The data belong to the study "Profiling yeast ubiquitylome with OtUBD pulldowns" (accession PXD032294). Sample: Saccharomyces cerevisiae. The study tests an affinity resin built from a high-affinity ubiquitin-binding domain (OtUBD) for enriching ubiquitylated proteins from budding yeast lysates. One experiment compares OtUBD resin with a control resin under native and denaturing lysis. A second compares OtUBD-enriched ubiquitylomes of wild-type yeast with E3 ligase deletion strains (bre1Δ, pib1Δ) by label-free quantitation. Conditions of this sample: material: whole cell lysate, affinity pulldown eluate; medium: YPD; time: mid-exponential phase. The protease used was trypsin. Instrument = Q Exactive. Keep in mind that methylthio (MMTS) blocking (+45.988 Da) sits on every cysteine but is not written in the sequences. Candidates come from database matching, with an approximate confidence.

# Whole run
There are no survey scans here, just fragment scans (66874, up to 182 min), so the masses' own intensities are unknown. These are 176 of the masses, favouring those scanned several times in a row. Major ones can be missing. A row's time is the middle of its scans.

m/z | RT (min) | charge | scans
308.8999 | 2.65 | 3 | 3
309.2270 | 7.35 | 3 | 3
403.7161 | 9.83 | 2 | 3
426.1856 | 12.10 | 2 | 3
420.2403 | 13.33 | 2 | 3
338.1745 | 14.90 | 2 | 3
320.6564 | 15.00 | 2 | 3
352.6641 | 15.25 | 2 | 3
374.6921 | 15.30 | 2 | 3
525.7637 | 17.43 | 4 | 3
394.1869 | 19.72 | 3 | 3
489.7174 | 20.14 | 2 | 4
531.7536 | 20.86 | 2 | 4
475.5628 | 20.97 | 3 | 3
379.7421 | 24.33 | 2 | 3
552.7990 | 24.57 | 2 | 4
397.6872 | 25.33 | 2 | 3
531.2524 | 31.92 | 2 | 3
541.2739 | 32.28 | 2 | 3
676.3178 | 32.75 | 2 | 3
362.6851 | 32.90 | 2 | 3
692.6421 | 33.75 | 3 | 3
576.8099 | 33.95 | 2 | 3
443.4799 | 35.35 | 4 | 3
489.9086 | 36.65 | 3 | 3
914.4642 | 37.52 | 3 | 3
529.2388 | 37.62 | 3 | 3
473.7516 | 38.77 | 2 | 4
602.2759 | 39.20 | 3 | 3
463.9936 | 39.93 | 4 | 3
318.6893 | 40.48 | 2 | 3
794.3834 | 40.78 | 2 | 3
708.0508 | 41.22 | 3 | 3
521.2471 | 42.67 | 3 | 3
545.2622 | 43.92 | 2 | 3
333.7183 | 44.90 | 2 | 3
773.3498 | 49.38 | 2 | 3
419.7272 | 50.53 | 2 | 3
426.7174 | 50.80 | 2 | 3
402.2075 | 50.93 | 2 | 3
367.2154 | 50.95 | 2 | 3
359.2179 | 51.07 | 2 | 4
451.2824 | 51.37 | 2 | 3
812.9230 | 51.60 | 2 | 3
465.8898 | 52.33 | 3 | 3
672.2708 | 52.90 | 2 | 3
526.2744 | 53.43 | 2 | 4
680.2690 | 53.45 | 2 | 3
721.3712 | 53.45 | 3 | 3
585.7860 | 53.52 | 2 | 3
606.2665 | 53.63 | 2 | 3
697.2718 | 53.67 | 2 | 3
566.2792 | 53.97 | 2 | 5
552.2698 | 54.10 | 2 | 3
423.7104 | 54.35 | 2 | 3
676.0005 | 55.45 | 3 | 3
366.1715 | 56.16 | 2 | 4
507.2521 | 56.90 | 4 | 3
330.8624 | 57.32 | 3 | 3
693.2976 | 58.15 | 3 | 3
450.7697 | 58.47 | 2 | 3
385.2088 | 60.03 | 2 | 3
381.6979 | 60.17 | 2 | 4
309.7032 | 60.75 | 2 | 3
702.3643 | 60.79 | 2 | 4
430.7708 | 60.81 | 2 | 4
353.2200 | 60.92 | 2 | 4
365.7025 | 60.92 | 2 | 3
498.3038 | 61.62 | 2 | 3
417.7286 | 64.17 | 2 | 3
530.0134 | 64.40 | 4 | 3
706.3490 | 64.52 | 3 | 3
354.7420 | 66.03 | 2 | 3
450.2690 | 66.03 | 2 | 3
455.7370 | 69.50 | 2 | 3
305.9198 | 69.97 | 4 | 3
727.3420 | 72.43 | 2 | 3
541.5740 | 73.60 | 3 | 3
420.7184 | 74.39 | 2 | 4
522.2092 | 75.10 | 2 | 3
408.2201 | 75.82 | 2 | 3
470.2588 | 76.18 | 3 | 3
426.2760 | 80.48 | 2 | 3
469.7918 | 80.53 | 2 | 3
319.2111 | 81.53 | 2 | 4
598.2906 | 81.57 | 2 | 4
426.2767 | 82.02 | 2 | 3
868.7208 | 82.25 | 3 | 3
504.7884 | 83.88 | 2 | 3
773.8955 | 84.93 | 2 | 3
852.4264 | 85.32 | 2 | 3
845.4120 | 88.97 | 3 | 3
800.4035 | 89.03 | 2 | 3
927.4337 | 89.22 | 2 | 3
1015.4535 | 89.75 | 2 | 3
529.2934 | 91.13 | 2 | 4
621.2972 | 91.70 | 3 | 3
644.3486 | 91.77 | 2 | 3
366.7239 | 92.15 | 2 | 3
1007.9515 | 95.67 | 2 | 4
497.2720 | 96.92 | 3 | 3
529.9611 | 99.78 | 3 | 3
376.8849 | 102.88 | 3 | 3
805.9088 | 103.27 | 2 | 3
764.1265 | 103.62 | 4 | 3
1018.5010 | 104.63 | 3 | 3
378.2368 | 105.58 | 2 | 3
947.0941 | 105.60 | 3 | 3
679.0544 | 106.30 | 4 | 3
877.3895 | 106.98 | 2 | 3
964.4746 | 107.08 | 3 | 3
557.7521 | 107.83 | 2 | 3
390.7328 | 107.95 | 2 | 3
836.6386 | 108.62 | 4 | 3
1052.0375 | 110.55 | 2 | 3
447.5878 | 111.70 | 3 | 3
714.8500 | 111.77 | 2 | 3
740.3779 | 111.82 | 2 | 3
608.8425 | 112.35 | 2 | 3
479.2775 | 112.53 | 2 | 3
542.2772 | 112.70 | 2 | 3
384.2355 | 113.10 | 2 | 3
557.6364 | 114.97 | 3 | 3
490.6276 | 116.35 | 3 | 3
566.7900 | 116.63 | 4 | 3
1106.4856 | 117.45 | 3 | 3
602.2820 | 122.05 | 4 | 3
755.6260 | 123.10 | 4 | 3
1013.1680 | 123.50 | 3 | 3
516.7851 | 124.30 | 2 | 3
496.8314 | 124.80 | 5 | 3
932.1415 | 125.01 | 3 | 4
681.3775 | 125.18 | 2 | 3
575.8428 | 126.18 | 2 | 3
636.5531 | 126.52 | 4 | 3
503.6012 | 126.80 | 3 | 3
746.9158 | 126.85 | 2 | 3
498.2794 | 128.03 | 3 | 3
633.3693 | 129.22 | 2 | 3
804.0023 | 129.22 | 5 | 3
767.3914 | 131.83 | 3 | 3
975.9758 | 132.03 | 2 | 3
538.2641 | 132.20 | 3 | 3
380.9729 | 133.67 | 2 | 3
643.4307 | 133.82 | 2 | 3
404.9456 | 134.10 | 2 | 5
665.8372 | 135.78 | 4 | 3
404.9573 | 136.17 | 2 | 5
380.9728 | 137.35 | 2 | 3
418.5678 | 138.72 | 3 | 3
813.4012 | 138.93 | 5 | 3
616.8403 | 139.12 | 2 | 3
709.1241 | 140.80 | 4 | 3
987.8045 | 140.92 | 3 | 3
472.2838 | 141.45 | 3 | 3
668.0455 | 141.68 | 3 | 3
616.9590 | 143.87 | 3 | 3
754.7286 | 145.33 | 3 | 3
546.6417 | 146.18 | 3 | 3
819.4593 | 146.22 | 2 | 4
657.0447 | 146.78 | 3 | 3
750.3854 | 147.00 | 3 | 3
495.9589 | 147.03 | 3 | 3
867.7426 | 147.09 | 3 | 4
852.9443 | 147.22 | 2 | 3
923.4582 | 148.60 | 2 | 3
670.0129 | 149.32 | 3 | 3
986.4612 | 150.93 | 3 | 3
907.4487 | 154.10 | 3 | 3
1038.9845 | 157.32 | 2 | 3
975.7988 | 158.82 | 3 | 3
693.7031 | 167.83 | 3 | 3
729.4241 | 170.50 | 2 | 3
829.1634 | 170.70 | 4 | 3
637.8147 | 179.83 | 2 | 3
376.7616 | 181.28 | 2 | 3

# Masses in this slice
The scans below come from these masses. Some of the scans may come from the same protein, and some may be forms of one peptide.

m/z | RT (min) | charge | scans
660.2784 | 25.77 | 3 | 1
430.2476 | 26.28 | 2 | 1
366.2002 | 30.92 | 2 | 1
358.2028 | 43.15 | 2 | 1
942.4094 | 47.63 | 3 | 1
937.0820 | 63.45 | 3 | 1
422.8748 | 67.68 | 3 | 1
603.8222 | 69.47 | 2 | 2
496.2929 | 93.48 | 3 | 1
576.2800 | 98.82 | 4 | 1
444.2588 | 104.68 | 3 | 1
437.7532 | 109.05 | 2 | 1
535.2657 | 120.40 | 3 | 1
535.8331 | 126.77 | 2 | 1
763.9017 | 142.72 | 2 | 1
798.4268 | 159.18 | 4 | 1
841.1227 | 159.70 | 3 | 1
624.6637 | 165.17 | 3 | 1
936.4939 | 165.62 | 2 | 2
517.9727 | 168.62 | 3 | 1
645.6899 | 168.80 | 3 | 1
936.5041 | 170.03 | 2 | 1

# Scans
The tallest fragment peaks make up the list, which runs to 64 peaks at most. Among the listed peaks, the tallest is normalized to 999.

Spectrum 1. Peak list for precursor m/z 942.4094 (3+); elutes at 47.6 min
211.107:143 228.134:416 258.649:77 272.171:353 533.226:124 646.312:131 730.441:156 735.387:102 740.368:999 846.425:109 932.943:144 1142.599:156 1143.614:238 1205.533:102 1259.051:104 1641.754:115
Proposed sequence: VQSDQGTEDQQM(ox)EKDQDTVINEDR selected as M+1 (45%) / VQSDQGTEDQQM(ox)EKDQ(deam)DTVINEDR (10%)
The extra dalton could be deamidation or an isotope peak.
Source protein: Postreplication repair E3 ubiquitin-protein ligase RAD18 (RAD18, P10862), if the peptide is right
Peak identities under the best match:
- b2, 228.134
- b2-NH3, 211.107
- y5, 646.312
- y4, 533.226
- y7, 846.425
- b22-H2O++, 1259.051

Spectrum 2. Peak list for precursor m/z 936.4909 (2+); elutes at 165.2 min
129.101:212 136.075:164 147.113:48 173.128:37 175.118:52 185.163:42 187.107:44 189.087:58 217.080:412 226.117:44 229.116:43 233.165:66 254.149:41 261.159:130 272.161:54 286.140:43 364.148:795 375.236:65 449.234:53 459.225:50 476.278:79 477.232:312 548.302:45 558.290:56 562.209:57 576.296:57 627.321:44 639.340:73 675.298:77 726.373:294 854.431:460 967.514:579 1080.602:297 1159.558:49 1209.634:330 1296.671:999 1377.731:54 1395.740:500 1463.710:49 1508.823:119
Proposed sequence: SEFLVSEIIQSYTSLR (99%)
Source protein: Postreplication repair E3 ubiquitin-protein ligase RAD18 (RAD18, P10862)
Peak identities:
- y11, 1296.671
- b3, 364.148
- y8, 967.514
- y12, 1395.740
- y7, 854.431
- b2, 217.080
- y10, 1209.634
- b4, 477.232
- y9, 1080.602
- y6, 726.373
- immonium Y, 136.075
- internal FL, 261.159
- y13, 1508.823
- y4, 476.278
- y5, 639.340
- internal FL-CO, 233.165
- y3, 375.236
- a2, 189.087
- b5, 576.296
- b5-H2O, 558.290
- y12-H2O, 1377.731
- a4, 449.234
- y1, 175.118
- b4-H2O, 459.225
- a5, 548.302
- internal VS, 187.107

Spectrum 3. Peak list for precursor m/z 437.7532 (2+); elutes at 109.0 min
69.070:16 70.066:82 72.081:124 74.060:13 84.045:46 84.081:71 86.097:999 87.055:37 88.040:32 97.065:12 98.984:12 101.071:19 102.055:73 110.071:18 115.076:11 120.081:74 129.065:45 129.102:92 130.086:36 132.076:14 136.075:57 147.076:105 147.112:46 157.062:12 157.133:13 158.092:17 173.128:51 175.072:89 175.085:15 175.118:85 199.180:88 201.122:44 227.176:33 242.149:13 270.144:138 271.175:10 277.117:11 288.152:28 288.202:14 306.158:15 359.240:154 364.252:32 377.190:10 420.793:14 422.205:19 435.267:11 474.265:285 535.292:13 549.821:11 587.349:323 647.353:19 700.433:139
Proposed sequence: SSLLDALR (99%)
Source protein: Postreplication repair E3 ubiquitin-protein ligase RAD18 (RAD18, P10862)
Peak identities:
- immonium L/I, 86.097
- y5, 587.349
- y4, 474.265
- y3, 359.240
- y6, 700.433
- b3-H2O, 270.144
- a2, 147.076
- b2, 175.072
- internal LL-CO, 199.180
- y1, 175.118
- internal SL-CO, 173.128
- internal SL, 201.122
- internal LL, 227.176
- immonium D, 88.040
- b3, 288.152
- y1-NH3, 158.092
- y2, 288.202
- b2-H2O, 157.062
- y2-NH3, 271.175

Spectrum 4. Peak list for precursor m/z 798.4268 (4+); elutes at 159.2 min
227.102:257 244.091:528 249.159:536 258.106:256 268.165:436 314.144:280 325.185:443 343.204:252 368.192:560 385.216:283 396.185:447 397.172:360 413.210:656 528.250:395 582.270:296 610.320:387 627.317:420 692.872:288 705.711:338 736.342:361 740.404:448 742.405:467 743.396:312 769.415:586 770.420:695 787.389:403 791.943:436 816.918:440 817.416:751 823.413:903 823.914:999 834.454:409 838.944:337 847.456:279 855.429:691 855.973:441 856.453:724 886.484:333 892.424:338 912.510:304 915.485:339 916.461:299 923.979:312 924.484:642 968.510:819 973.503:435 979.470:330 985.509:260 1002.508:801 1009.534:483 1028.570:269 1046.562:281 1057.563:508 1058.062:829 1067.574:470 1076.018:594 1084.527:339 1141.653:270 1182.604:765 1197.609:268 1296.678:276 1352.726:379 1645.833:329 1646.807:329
Proposed sequence: ATNELSVFNTHLSVPVQGIDVIDIVSHER selected as M+1 (80%) / ATN(deam)ELSVFNTHLSVPVQGIDVIDIVSHER (5%)
The extra dalton could be deamidation or an isotope peak.
Source protein: Nucleoporin NUP170 (NUP170, P38181)
Peak identities under the best match:
- y8, 968.510
- y10, 1182.604
- y7, 855.429
- y9, 1067.574
- y6, 740.404
- y5, 627.317
- y4, 528.250
- y12, 1352.726
- y15++, 838.944

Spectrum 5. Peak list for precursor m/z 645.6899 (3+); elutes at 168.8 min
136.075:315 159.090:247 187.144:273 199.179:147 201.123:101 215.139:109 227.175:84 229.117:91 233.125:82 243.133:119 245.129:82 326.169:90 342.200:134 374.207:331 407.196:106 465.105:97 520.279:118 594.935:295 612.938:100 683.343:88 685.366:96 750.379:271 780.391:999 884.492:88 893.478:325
Proposed sequence: LLDIETPFILPYLMEK (99%)
Source protein: Nucleoporin NUP170 (NUP170, P38181)
Peak identities:
- y6, 780.391
- internal LPY, 374.207
- y7, 893.478
- immonium Y, 136.075
- a2, 199.179
- b3, 342.200
- internal IE, 243.133
- y4, 520.279
- internal IE-CO, 215.139
- y3, 407.196
- internal LD-CO, 201.123
- b6, 685.366
- internal LD, 229.117
- y5, 683.343
- b2, 227.175
- internal PF, 245.129

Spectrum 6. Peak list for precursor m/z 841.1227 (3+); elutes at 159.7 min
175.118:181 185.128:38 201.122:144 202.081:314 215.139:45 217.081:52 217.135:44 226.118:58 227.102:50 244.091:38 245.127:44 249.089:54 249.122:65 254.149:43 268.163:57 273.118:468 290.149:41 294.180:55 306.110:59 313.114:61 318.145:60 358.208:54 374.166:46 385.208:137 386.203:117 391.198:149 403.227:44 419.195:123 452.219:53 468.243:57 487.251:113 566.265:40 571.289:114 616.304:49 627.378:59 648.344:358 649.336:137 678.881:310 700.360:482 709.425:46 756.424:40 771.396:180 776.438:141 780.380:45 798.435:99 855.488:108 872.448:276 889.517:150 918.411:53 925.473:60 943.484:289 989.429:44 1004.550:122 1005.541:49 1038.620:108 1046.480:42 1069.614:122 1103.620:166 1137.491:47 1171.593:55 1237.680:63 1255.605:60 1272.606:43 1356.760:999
Proposed sequence: SNALTFLTM(ox)GIPGVVDIKPVYNR (99%)
Source protein: Nucleoporin NUP170 (NUP170, P38181)
Peak identities:
- y12, 1356.760
- b3, 273.118
- y5, 648.344
- b2, 202.081
- y12++, 678.881
- y1, 175.118
- y9, 1103.620
- y7, 889.517
- y6, 776.438
- internal LTM(ox)G, 419.195
- y8, 1004.550
- b4, 386.203
- b5, 487.251
- internal TF, 249.122
- internal M(ox)GI, 318.145
- internal TM(ox)G, 306.110
- internal PGVVD, 468.243
- internal GIP, 268.163
- a4, 358.208
- internal TM(ox), 249.089
- y3, 452.219
- b6-H2O, 616.304
- internal LT, 215.139
- a3, 245.127
- internal PGV, 254.149
- internal AL, 185.128

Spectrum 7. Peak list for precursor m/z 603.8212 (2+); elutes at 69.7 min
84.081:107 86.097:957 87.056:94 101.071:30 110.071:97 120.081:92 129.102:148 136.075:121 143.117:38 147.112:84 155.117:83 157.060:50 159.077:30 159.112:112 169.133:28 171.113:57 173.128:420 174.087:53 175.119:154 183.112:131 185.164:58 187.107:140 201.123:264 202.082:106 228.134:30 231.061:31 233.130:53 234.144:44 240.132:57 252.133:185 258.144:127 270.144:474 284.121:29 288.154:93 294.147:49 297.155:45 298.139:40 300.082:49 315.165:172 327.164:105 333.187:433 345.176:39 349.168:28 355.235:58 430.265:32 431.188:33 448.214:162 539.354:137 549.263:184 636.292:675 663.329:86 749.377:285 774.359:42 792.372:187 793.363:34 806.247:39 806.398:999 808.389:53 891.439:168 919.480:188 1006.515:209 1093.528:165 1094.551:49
Proposed sequence: LSSLGLSTN(deam)GTR (99%)
Source protein: Postreplication repair E3 ubiquitin-protein ligase RAD18 (RAD18, P10862)
Peak identities:
- y8, 806.398
- immonium L/I, 86.097
- y6, 636.292
- b3-H2O, 270.144
- y3, 333.187
- a2, 173.128
- y7, 749.377
- b2, 201.123
- y10, 1006.515
- y9, 919.480
- y5, 549.263
- y4, 448.214
- y1, 175.119
- b2-H2O, 183.112
- internal SLG, 258.144
- b3, 288.154
- internal SLG-H2O, 240.132
- internal LG, 171.113
- internal SSLG, 345.176
- internal LG-CO, 143.117
- y4-NH3, 431.188
- internal GT, 159.077

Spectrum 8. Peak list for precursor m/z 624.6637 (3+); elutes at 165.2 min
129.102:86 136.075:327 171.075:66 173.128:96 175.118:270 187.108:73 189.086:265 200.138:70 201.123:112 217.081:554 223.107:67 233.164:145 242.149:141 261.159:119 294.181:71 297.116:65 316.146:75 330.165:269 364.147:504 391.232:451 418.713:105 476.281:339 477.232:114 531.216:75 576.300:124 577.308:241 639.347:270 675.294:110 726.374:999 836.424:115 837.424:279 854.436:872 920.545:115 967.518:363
The same neutral mass as scan 2, at another charge and at about the same time. Shared peaks include that scan's b4, b5, y1, y4, y5, y6, y7 and y8.
Proposed sequence: SEFLVSEIIQSYTSLR (99%)
Source protein: Postreplication repair E3 ubiquitin-protein ligase RAD18 (RAD18, P10862)
Peak identities:
- y6, 726.374
- y7, 854.436
- b2, 217.081
- b3, 364.147
- y8, 967.518
- y4, 476.281
- immonium Y, 136.075
- y1, 175.118
- y5, 639.347
- internal SEI, 330.165
- a2, 189.086
- internal FL-CO, 233.164
- internal IQ, 242.149
- b5, 576.300
- internal FL, 261.159
- y7-H2O, 836.424
- b4, 477.232
- internal SL, 201.123
- y7-H2O++, 418.713
- internal SL-CO, 173.128
- internal VS, 187.108

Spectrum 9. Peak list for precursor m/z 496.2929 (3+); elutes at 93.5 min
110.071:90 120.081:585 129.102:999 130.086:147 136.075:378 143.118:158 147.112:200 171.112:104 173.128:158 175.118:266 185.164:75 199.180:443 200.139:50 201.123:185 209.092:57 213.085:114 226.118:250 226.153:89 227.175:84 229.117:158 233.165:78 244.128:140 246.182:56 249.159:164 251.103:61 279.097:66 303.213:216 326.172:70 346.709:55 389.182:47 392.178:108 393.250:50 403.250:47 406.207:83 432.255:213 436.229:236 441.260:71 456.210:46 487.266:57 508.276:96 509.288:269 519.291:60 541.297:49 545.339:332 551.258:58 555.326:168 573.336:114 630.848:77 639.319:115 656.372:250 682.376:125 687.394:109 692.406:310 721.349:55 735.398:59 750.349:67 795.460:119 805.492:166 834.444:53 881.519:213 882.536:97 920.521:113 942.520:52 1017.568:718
Proposed sequence: LLDKPDIFLEKR (99%)
Source protein: Vacuolar transporter chaperone 3 complex subunit 3 (VTC3, Q02725)
Peak identities:
- y8, 1017.568
- immonium F, 120.081
- a2, 199.180
- y4, 545.339
- y5, 692.406
- y8++, 509.288
- y1, 175.118
- y2, 303.213
- y3, 432.255
- internal LD-CO, 201.123
- y6, 805.492
- internal LD, 229.117
- internal DK, 244.128
- b6, 682.376
- b7, 795.460
- internal PD, 213.085
- y9++, 573.336
- y7, 920.521
- y11++, 687.394
- internal KP, 226.153
- b2, 227.175
- y10++, 630.848
- internal PDI, 326.172
- y5++, 346.709
- b8, 942.520
- y6++, 403.250
- internal DKPD, 456.210

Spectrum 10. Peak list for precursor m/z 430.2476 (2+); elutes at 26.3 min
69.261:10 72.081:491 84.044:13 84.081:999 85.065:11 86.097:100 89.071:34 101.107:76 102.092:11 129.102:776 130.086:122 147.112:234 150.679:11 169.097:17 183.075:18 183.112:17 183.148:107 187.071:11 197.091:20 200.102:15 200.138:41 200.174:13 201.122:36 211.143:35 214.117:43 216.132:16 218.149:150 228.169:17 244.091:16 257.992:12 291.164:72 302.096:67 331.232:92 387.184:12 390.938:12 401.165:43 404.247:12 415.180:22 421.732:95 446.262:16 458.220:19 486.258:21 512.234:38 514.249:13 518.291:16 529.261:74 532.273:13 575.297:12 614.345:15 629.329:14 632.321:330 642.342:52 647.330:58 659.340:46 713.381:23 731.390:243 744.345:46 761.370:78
Proposed sequence: KVGEDIAK (99%)
Source protein: Large ribosomal subunit protein uL11A (RPL12A, P0CX53)
Peak identities:
- immonium K-NH3, 84.081
- y1-H2O, 129.102
- immonium V, 72.081
- y6, 632.321
- y7, 731.390
- y1, 147.112
- y2, 218.149
- y1-NH3, 130.086
- immonium L/I, 86.097
- prec-NH3++, 421.732
- y3, 331.232
- a1, 101.107
- b5, 529.261
- internal GED, 302.096
- b6, 642.342
- internal VGED, 401.165
- y2-H2O, 200.138
- b5-NH3, 512.234
- y2-NH3, 201.122
- b2-NH3, 211.143
- b7, 713.381
- internal GEDI, 415.180
- b2, 228.169
- y4, 446.262
- a6, 614.345
- a2, 200.174
- immonium E-H2O, 84.044
- y5, 575.297
- internal GE, 187.071

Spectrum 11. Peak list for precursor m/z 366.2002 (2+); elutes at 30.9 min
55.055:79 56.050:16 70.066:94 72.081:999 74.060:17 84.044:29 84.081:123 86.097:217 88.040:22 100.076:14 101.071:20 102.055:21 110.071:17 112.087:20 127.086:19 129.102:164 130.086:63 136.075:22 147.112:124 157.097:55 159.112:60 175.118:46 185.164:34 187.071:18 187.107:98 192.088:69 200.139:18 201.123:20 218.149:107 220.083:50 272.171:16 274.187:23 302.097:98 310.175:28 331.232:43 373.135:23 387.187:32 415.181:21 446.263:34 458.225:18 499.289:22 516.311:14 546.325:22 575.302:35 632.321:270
Against scan 10, this peptide measures about 128.09 Da lighter. Recurring here: scan 10's y1, y2, y3, y4, y5 and y6.
Proposed sequence: VGEDIAK (99%)
Source protein: Large ribosomal subunit protein uL11A (RPL12A, P0CX53)
Peak identities:
- immonium V, 72.081
- y6, 632.321
- immonium L/I, 86.097
- a2, 129.102
- y1, 147.112
- immonium K-NH3, 84.081
- y2, 218.149
- internal GED, 302.097
- y1-NH3, 130.086
- b2, 157.097
- y3, 331.232
- y5, 575.302
- y4, 446.263
- immonium E-H2O, 84.044
- immonium D, 88.040
- internal GEDI, 415.181
- immonium E, 102.055
- y2-NH3, 201.123
- internal GE, 187.071
- y2-H2O, 200.139

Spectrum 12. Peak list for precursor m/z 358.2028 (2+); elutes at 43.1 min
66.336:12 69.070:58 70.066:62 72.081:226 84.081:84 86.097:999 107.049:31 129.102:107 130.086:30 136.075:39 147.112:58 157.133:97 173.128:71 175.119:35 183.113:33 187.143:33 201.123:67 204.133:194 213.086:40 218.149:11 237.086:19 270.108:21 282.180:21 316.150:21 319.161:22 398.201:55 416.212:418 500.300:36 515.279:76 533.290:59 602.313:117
Proposed sequence: ISVPDGK (99%)
Source protein: Vacuolar transporter chaperone 3 complex subunit 3 (VTC3, Q02725)
Peak identities:
- immonium L/I, 86.097
- y4, 416.212
- immonium V, 72.081
- y2, 204.133
- y6, 602.313
- y1-H2O, 129.102
- immonium K-NH3, 84.081
- y5, 515.279
- a2, 173.128
- b2, 201.123
- immonium P, 70.066
- y1, 147.112
- y4-H2O, 398.201
- internal PD, 213.086
- b2-H2O, 183.113
- y1-NH3, 130.086
- y3, 319.161
- b3-H2O, 282.180
- internal PDG, 270.108

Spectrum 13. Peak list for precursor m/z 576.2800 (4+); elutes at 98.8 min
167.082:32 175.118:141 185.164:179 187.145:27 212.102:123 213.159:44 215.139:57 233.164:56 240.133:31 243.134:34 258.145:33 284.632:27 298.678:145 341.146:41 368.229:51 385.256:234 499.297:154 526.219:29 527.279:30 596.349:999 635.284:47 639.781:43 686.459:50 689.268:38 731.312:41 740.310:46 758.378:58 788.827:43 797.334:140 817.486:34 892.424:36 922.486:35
Proposed sequence: NPENWHRDDIDSNIPNPLR (90%)
Source protein: Vacuolar transporter chaperone 3 complex subunit 3 (VTC3, Q02725)
Peak identities:
- y5, 596.349
- y3, 385.256
- y4, 499.297
- y5++, 298.678
- y1, 175.118
- b13++, 797.334
- b2, 212.102
- y3-NH3, 368.229
- b12++, 740.310
- b13-NH3++, 788.827
- b3, 341.146
- b12-H2O++, 731.312

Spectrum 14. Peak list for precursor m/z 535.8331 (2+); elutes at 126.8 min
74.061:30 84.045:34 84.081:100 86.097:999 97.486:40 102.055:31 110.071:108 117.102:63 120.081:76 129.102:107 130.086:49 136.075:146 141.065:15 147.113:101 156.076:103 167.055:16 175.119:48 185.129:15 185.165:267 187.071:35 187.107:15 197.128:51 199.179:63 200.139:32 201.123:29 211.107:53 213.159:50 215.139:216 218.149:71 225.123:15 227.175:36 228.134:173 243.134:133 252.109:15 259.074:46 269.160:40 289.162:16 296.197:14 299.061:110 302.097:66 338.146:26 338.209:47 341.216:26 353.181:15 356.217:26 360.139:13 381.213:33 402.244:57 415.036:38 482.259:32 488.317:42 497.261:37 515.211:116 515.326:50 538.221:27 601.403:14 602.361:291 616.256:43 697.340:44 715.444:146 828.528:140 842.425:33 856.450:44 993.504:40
Proposed sequence: EILLSIINR (99%)
Source protein: Nucleoporin NUP170 (NUP170, P38181)
Peak identities:
- immonium L/I, 86.097
- y5, 602.361
- a2, 215.139
- internal IN, 228.134
- y6, 715.444
- y7, 828.528
- b2, 243.134
- internal IL-CO, 199.179
- y3, 402.244
- y4, 515.326
- y1, 175.119
- b3-H2O, 338.209
- internal IL, 227.175
- immonium E-H2O, 84.045
- internal IN-CO, 200.139
- a1, 102.055
- internal LS, 201.123
- b3, 356.217
- internal IIN, 341.216
- y2, 289.162
- b2-H2O, 225.123

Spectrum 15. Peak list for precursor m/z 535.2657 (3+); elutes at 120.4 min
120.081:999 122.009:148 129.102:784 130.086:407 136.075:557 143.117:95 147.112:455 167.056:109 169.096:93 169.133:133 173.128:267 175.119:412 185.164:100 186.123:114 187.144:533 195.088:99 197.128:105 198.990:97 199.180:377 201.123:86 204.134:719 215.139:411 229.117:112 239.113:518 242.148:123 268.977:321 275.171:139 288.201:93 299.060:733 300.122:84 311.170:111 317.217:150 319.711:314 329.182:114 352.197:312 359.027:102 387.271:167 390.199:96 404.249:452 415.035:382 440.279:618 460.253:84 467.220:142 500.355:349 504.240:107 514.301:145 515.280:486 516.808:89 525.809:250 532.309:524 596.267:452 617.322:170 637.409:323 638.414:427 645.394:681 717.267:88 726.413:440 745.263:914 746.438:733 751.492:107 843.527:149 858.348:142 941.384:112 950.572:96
Proposed sequence: THLDECLTLQSLGK (99%)
Source protein: Postreplication repair E3 ubiquitin-protein ligase RAD18 (RAD18, P10862)
Peak identities:
- b6, 745.263
- y1-H2O, 129.102
- y7, 746.438
- y2, 204.134
- y6, 645.394
- y5, 532.309
- b2, 239.113
- y5-NH3, 515.280
- y1, 147.112
- y4, 404.249
- b5, 596.267
- y1-NH3, 130.086
- b3, 352.197
- y3, 317.217
- y5-H2O, 514.301
- b4, 467.220
- b7, 858.348
- y2-H2O, 186.123
- internal LQS, 329.182
- b8-H2O, 941.384
- internal LQS-H2O, 311.170
- a6, 717.267

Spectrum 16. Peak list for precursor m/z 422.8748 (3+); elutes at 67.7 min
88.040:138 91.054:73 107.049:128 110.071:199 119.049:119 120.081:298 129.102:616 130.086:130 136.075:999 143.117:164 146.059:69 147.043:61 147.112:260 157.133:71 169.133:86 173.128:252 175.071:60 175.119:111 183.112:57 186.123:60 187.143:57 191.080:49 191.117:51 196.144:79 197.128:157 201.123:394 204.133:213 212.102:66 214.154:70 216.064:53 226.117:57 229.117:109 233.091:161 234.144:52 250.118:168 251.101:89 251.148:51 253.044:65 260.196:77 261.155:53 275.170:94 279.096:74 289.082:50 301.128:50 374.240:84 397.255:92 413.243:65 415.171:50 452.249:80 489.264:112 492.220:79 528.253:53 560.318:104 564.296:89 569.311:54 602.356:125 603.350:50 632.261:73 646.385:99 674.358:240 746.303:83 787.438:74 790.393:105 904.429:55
Proposed sequence: NYDSLNYHLK (99%)
Source protein: Nucleoporin NUP170 (NUP170, P38181)
Peak identities:
- immonium Y, 136.075
- y1-H2O, 129.102
- y1, 147.112
- y5, 674.358
- immonium H, 110.071
- a2, 250.118
- immonium D, 88.040
- y1-NH3, 130.086
- y4, 560.318
- y3, 397.255
- y2, 260.196
- y6, 787.438
- internal LNYH, 528.253
- internal NYH, 415.171

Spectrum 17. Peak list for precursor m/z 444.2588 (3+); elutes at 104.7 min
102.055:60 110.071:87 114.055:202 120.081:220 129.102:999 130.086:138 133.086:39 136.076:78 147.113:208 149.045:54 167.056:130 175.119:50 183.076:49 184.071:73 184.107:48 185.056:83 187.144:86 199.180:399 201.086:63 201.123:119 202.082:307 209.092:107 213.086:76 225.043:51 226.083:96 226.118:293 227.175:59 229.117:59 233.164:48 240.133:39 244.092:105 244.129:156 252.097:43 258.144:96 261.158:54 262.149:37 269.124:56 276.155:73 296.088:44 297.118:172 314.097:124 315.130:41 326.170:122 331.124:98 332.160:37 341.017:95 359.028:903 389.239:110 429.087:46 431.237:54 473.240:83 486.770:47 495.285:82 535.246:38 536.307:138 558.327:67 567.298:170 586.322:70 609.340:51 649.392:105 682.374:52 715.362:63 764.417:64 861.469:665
Relative to scan 9, the neutral mass is about 156.10 Da lighter. Recurring here: that scan's b2 and b6. Moved by the same mass: scan 9's y2 to 147.113 (y1 here), y3 to 276.155 (y2 here), y4 to 389.239 (y3 here), y5 to 536.307 (y4 here), y6 to 649.392 (y5 here).
Proposed sequence: LLDKPDIFLEK (99%)
Source protein: Vacuolar transporter chaperone 3 complex subunit 3 (VTC3, Q02725)
Peak identities:
- y1-H2O, 129.102
- y7, 861.469
- a2, 199.180
- immonium F, 120.081
- y1, 147.113
- y1-NH3, 130.086
- y4, 536.307
- internal PDI, 326.170
- y3, 389.239
- y5, 649.392
- y2-H2O, 258.144
- internal PDIF, 473.240
- y8++, 495.285
- y2, 276.155
- internal PDIFL, 586.322
- y6, 764.417
- internal PDIFLE, 715.362
- immonium E, 102.055
- b2, 227.175
- y7++, 431.237
- b6, 682.374
- y10++, 609.340
- y8-NH3++, 486.770

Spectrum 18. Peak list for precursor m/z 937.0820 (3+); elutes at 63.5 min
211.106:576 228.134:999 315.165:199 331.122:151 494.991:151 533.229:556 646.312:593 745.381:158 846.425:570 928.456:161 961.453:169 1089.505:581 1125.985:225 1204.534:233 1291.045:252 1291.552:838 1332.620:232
Proposed sequence: VQSDQGTEDQQMEKDQDTVINEDR selected as M+1 (90%)
Source protein: Postreplication repair E3 ubiquitin-protein ligase RAD18 (RAD18, P10862)
Peak identities:
- b2, 228.134
- y22++ 13C, 1291.552
- y5, 646.312
- y9, 1089.505
- b2-NH3, 211.106
- y7, 846.425
- y4, 533.229
- y22++, 1291.045
- y10, 1204.534
- y11, 1332.620
- y19++, 1125.985
- b3, 315.165
- y8, 961.453
- y6, 745.381
- internal QSD, 331.122

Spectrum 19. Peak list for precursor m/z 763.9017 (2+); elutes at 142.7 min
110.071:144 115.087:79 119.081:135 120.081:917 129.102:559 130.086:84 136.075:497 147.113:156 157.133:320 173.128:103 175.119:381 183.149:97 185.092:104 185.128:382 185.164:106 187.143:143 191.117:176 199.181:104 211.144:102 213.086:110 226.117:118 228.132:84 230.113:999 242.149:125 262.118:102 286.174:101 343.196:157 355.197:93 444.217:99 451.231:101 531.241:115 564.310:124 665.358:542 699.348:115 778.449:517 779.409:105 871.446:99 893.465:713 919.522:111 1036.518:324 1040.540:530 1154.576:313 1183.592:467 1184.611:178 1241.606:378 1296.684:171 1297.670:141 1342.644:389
Proposed sequence: LATSNFDITLFER (90%)
Source protein: Nucleoporin NUP170 (NUP170, P38181)
Peak identities:
- immonium F, 120.081
- y7, 893.465
- y5, 665.358
- y8, 1040.540
- y6, 778.449
- y11, 1342.644
- b2, 185.128
- y1, 175.119
- y10, 1241.606
- a2, 157.133
- y9, 1154.576
- y4, 564.310
- internal NF, 262.118
- b3, 286.174
- y3, 451.231
- b4-H2O, 355.197

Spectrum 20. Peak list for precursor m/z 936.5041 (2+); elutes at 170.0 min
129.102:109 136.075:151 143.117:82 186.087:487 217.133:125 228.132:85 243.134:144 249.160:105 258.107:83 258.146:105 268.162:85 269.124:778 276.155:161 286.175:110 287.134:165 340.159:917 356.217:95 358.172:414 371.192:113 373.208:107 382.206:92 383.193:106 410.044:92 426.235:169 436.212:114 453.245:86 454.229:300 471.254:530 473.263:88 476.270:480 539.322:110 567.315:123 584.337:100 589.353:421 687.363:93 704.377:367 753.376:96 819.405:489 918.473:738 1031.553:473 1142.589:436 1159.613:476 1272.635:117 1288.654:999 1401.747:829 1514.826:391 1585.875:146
Proposed sequence: NATALLEQIVDDLSIEK (99%)
Source protein: Nucleoporin NUP170 (NUP170, P38181)
Peak identities:
- y11, 1288.654
- b4-H2O, 340.159
- y12, 1401.747
- b3-H2O, 269.124
- y8, 918.473
- b5, 471.254
- y7, 819.405
- b2, 186.087
- y4, 476.270
- y10, 1159.613
- y9, 1031.553
- y10-NH3, 1142.589
- y5, 589.353
- b4, 358.172
- y13, 1514.826
- y6, 704.377
- b5-NH3, 454.229
- b3, 287.134
- y2, 276.155
- y14, 1585.875
- internal LE, 243.134
- b6-NH3, 567.315
- internal LEQ, 371.192
- internal TAL, 286.175
- y1-H2O, 129.102
- y2-H2O, 258.146
- b6, 584.337
- internal LLE, 356.217
- b5-H2O, 453.245
- internal TAL-H2O, 268.162
- internal EQ, 258.107

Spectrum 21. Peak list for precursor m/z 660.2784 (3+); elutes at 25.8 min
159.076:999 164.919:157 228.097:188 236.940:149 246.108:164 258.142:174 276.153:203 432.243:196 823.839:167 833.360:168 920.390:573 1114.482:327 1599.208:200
Proposed sequence: TGSSDSSGSVGHSNDGDGVEK (90%)
Source protein: Postreplication repair E3 ubiquitin-protein ligase RAD18 (RAD18, P10862)
Peak identities:
- b2, 159.076
- y9, 920.390
- y11, 1114.482
- y2, 276.153
- y4, 432.243
- b3-H2O, 228.097
- y2-H2O, 258.142
- y8, 833.360
- y17++, 823.839
- b3, 246.108

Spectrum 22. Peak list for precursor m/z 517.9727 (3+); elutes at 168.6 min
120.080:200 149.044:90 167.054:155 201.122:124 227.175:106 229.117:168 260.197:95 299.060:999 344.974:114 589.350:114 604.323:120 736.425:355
Proposed sequence: ILVYDLVFDTLIK (90%)
Source protein: Nucleoporin NUP170 (NUP170, P38181)
Peak identities:
- y6, 736.425
- immonium F, 120.080
- y5, 589.350
- b2, 227.175
- y2, 260.197

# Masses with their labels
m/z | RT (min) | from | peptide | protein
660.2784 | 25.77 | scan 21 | TGSSDSSGSVGHSNDGDGVEK | RAD18
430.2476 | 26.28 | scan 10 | KVGEDIAK | RPL12A
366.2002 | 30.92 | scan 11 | VGEDIAK | RPL12A
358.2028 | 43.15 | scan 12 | ISVPDGK | VTC3
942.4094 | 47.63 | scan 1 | VQSDQGTEDQQM(ox)EKDQDTVINEDR selected as M+1 (only a guess) | RAD18, if the peptide is right
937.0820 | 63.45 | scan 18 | VQSDQGTEDQQMEKDQDTVINEDR selected as M+1 | RAD18
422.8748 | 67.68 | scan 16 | NYDSLNYHLK | NUP170
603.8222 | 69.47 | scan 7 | LSSLGLSTN(deam)GTR | RAD18
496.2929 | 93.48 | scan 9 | LLDKPDIFLEKR | VTC3
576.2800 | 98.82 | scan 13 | NPENWHRDDIDSNIPNPLR | VTC3
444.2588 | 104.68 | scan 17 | LLDKPDIFLEK | VTC3
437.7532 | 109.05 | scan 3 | SSLLDALR | RAD18
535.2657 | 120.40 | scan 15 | THLDECLTLQSLGK | RAD18
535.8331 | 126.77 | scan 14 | EILLSIINR | NUP170
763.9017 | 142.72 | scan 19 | LATSNFDITLFER | NUP170
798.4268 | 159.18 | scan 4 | ATNELSVFNTHLSVPVQGIDVIDIVSHER selected as M+1 (uncertain) | NUP170
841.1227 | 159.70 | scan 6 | SNALTFLTM(ox)GIPGVVDIKPVYNR | NUP170
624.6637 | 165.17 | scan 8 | SEFLVSEIIQSYTSLR | RAD18
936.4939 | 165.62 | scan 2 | SEFLVSEIIQSYTSLR | RAD18
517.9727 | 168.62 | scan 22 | ILVYDLVFDTLIK | NUP170
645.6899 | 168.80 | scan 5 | LLDIETPFILPYLMEK | NUP170
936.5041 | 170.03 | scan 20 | NATALLEQIVDDLSIEK | NUP170

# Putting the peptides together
- Scans 2, 3, 7, 8, 15, 18 and 21: 6 peptides of Postreplication repair E3 ubiquitin-protein ligase RAD18 (RAD18, P10862). These scans cover residues 76-99, 205-218, 290-301 and 408-452 of its 487 residues. Scan 1 may belong here too.
- Scans 4, 5, 6, 14, 16, 19, 20 and 22: 8 peptides of Nucleoporin NUP170 (NUP170, P38181). These scans cover residues 250-278, 697-719, 965-973, 1020-1046, 1102-1114, 1174-1189 and 1220-1232 of its 1502 residues.
- Scans 9, 12, 13 and 17: 4 peptides of Vacuolar transporter chaperone 3 complex subunit 3 (VTC3, Q02725). These scans cover residues 330-341, 459-477 and 591-597 of its 835 residues.
- Scans 10 and 11: 2 peptides of Large ribosomal subunit protein uL11A (RPL12A, P0CX53). These scans cover residues 41-48 of its 165 residues.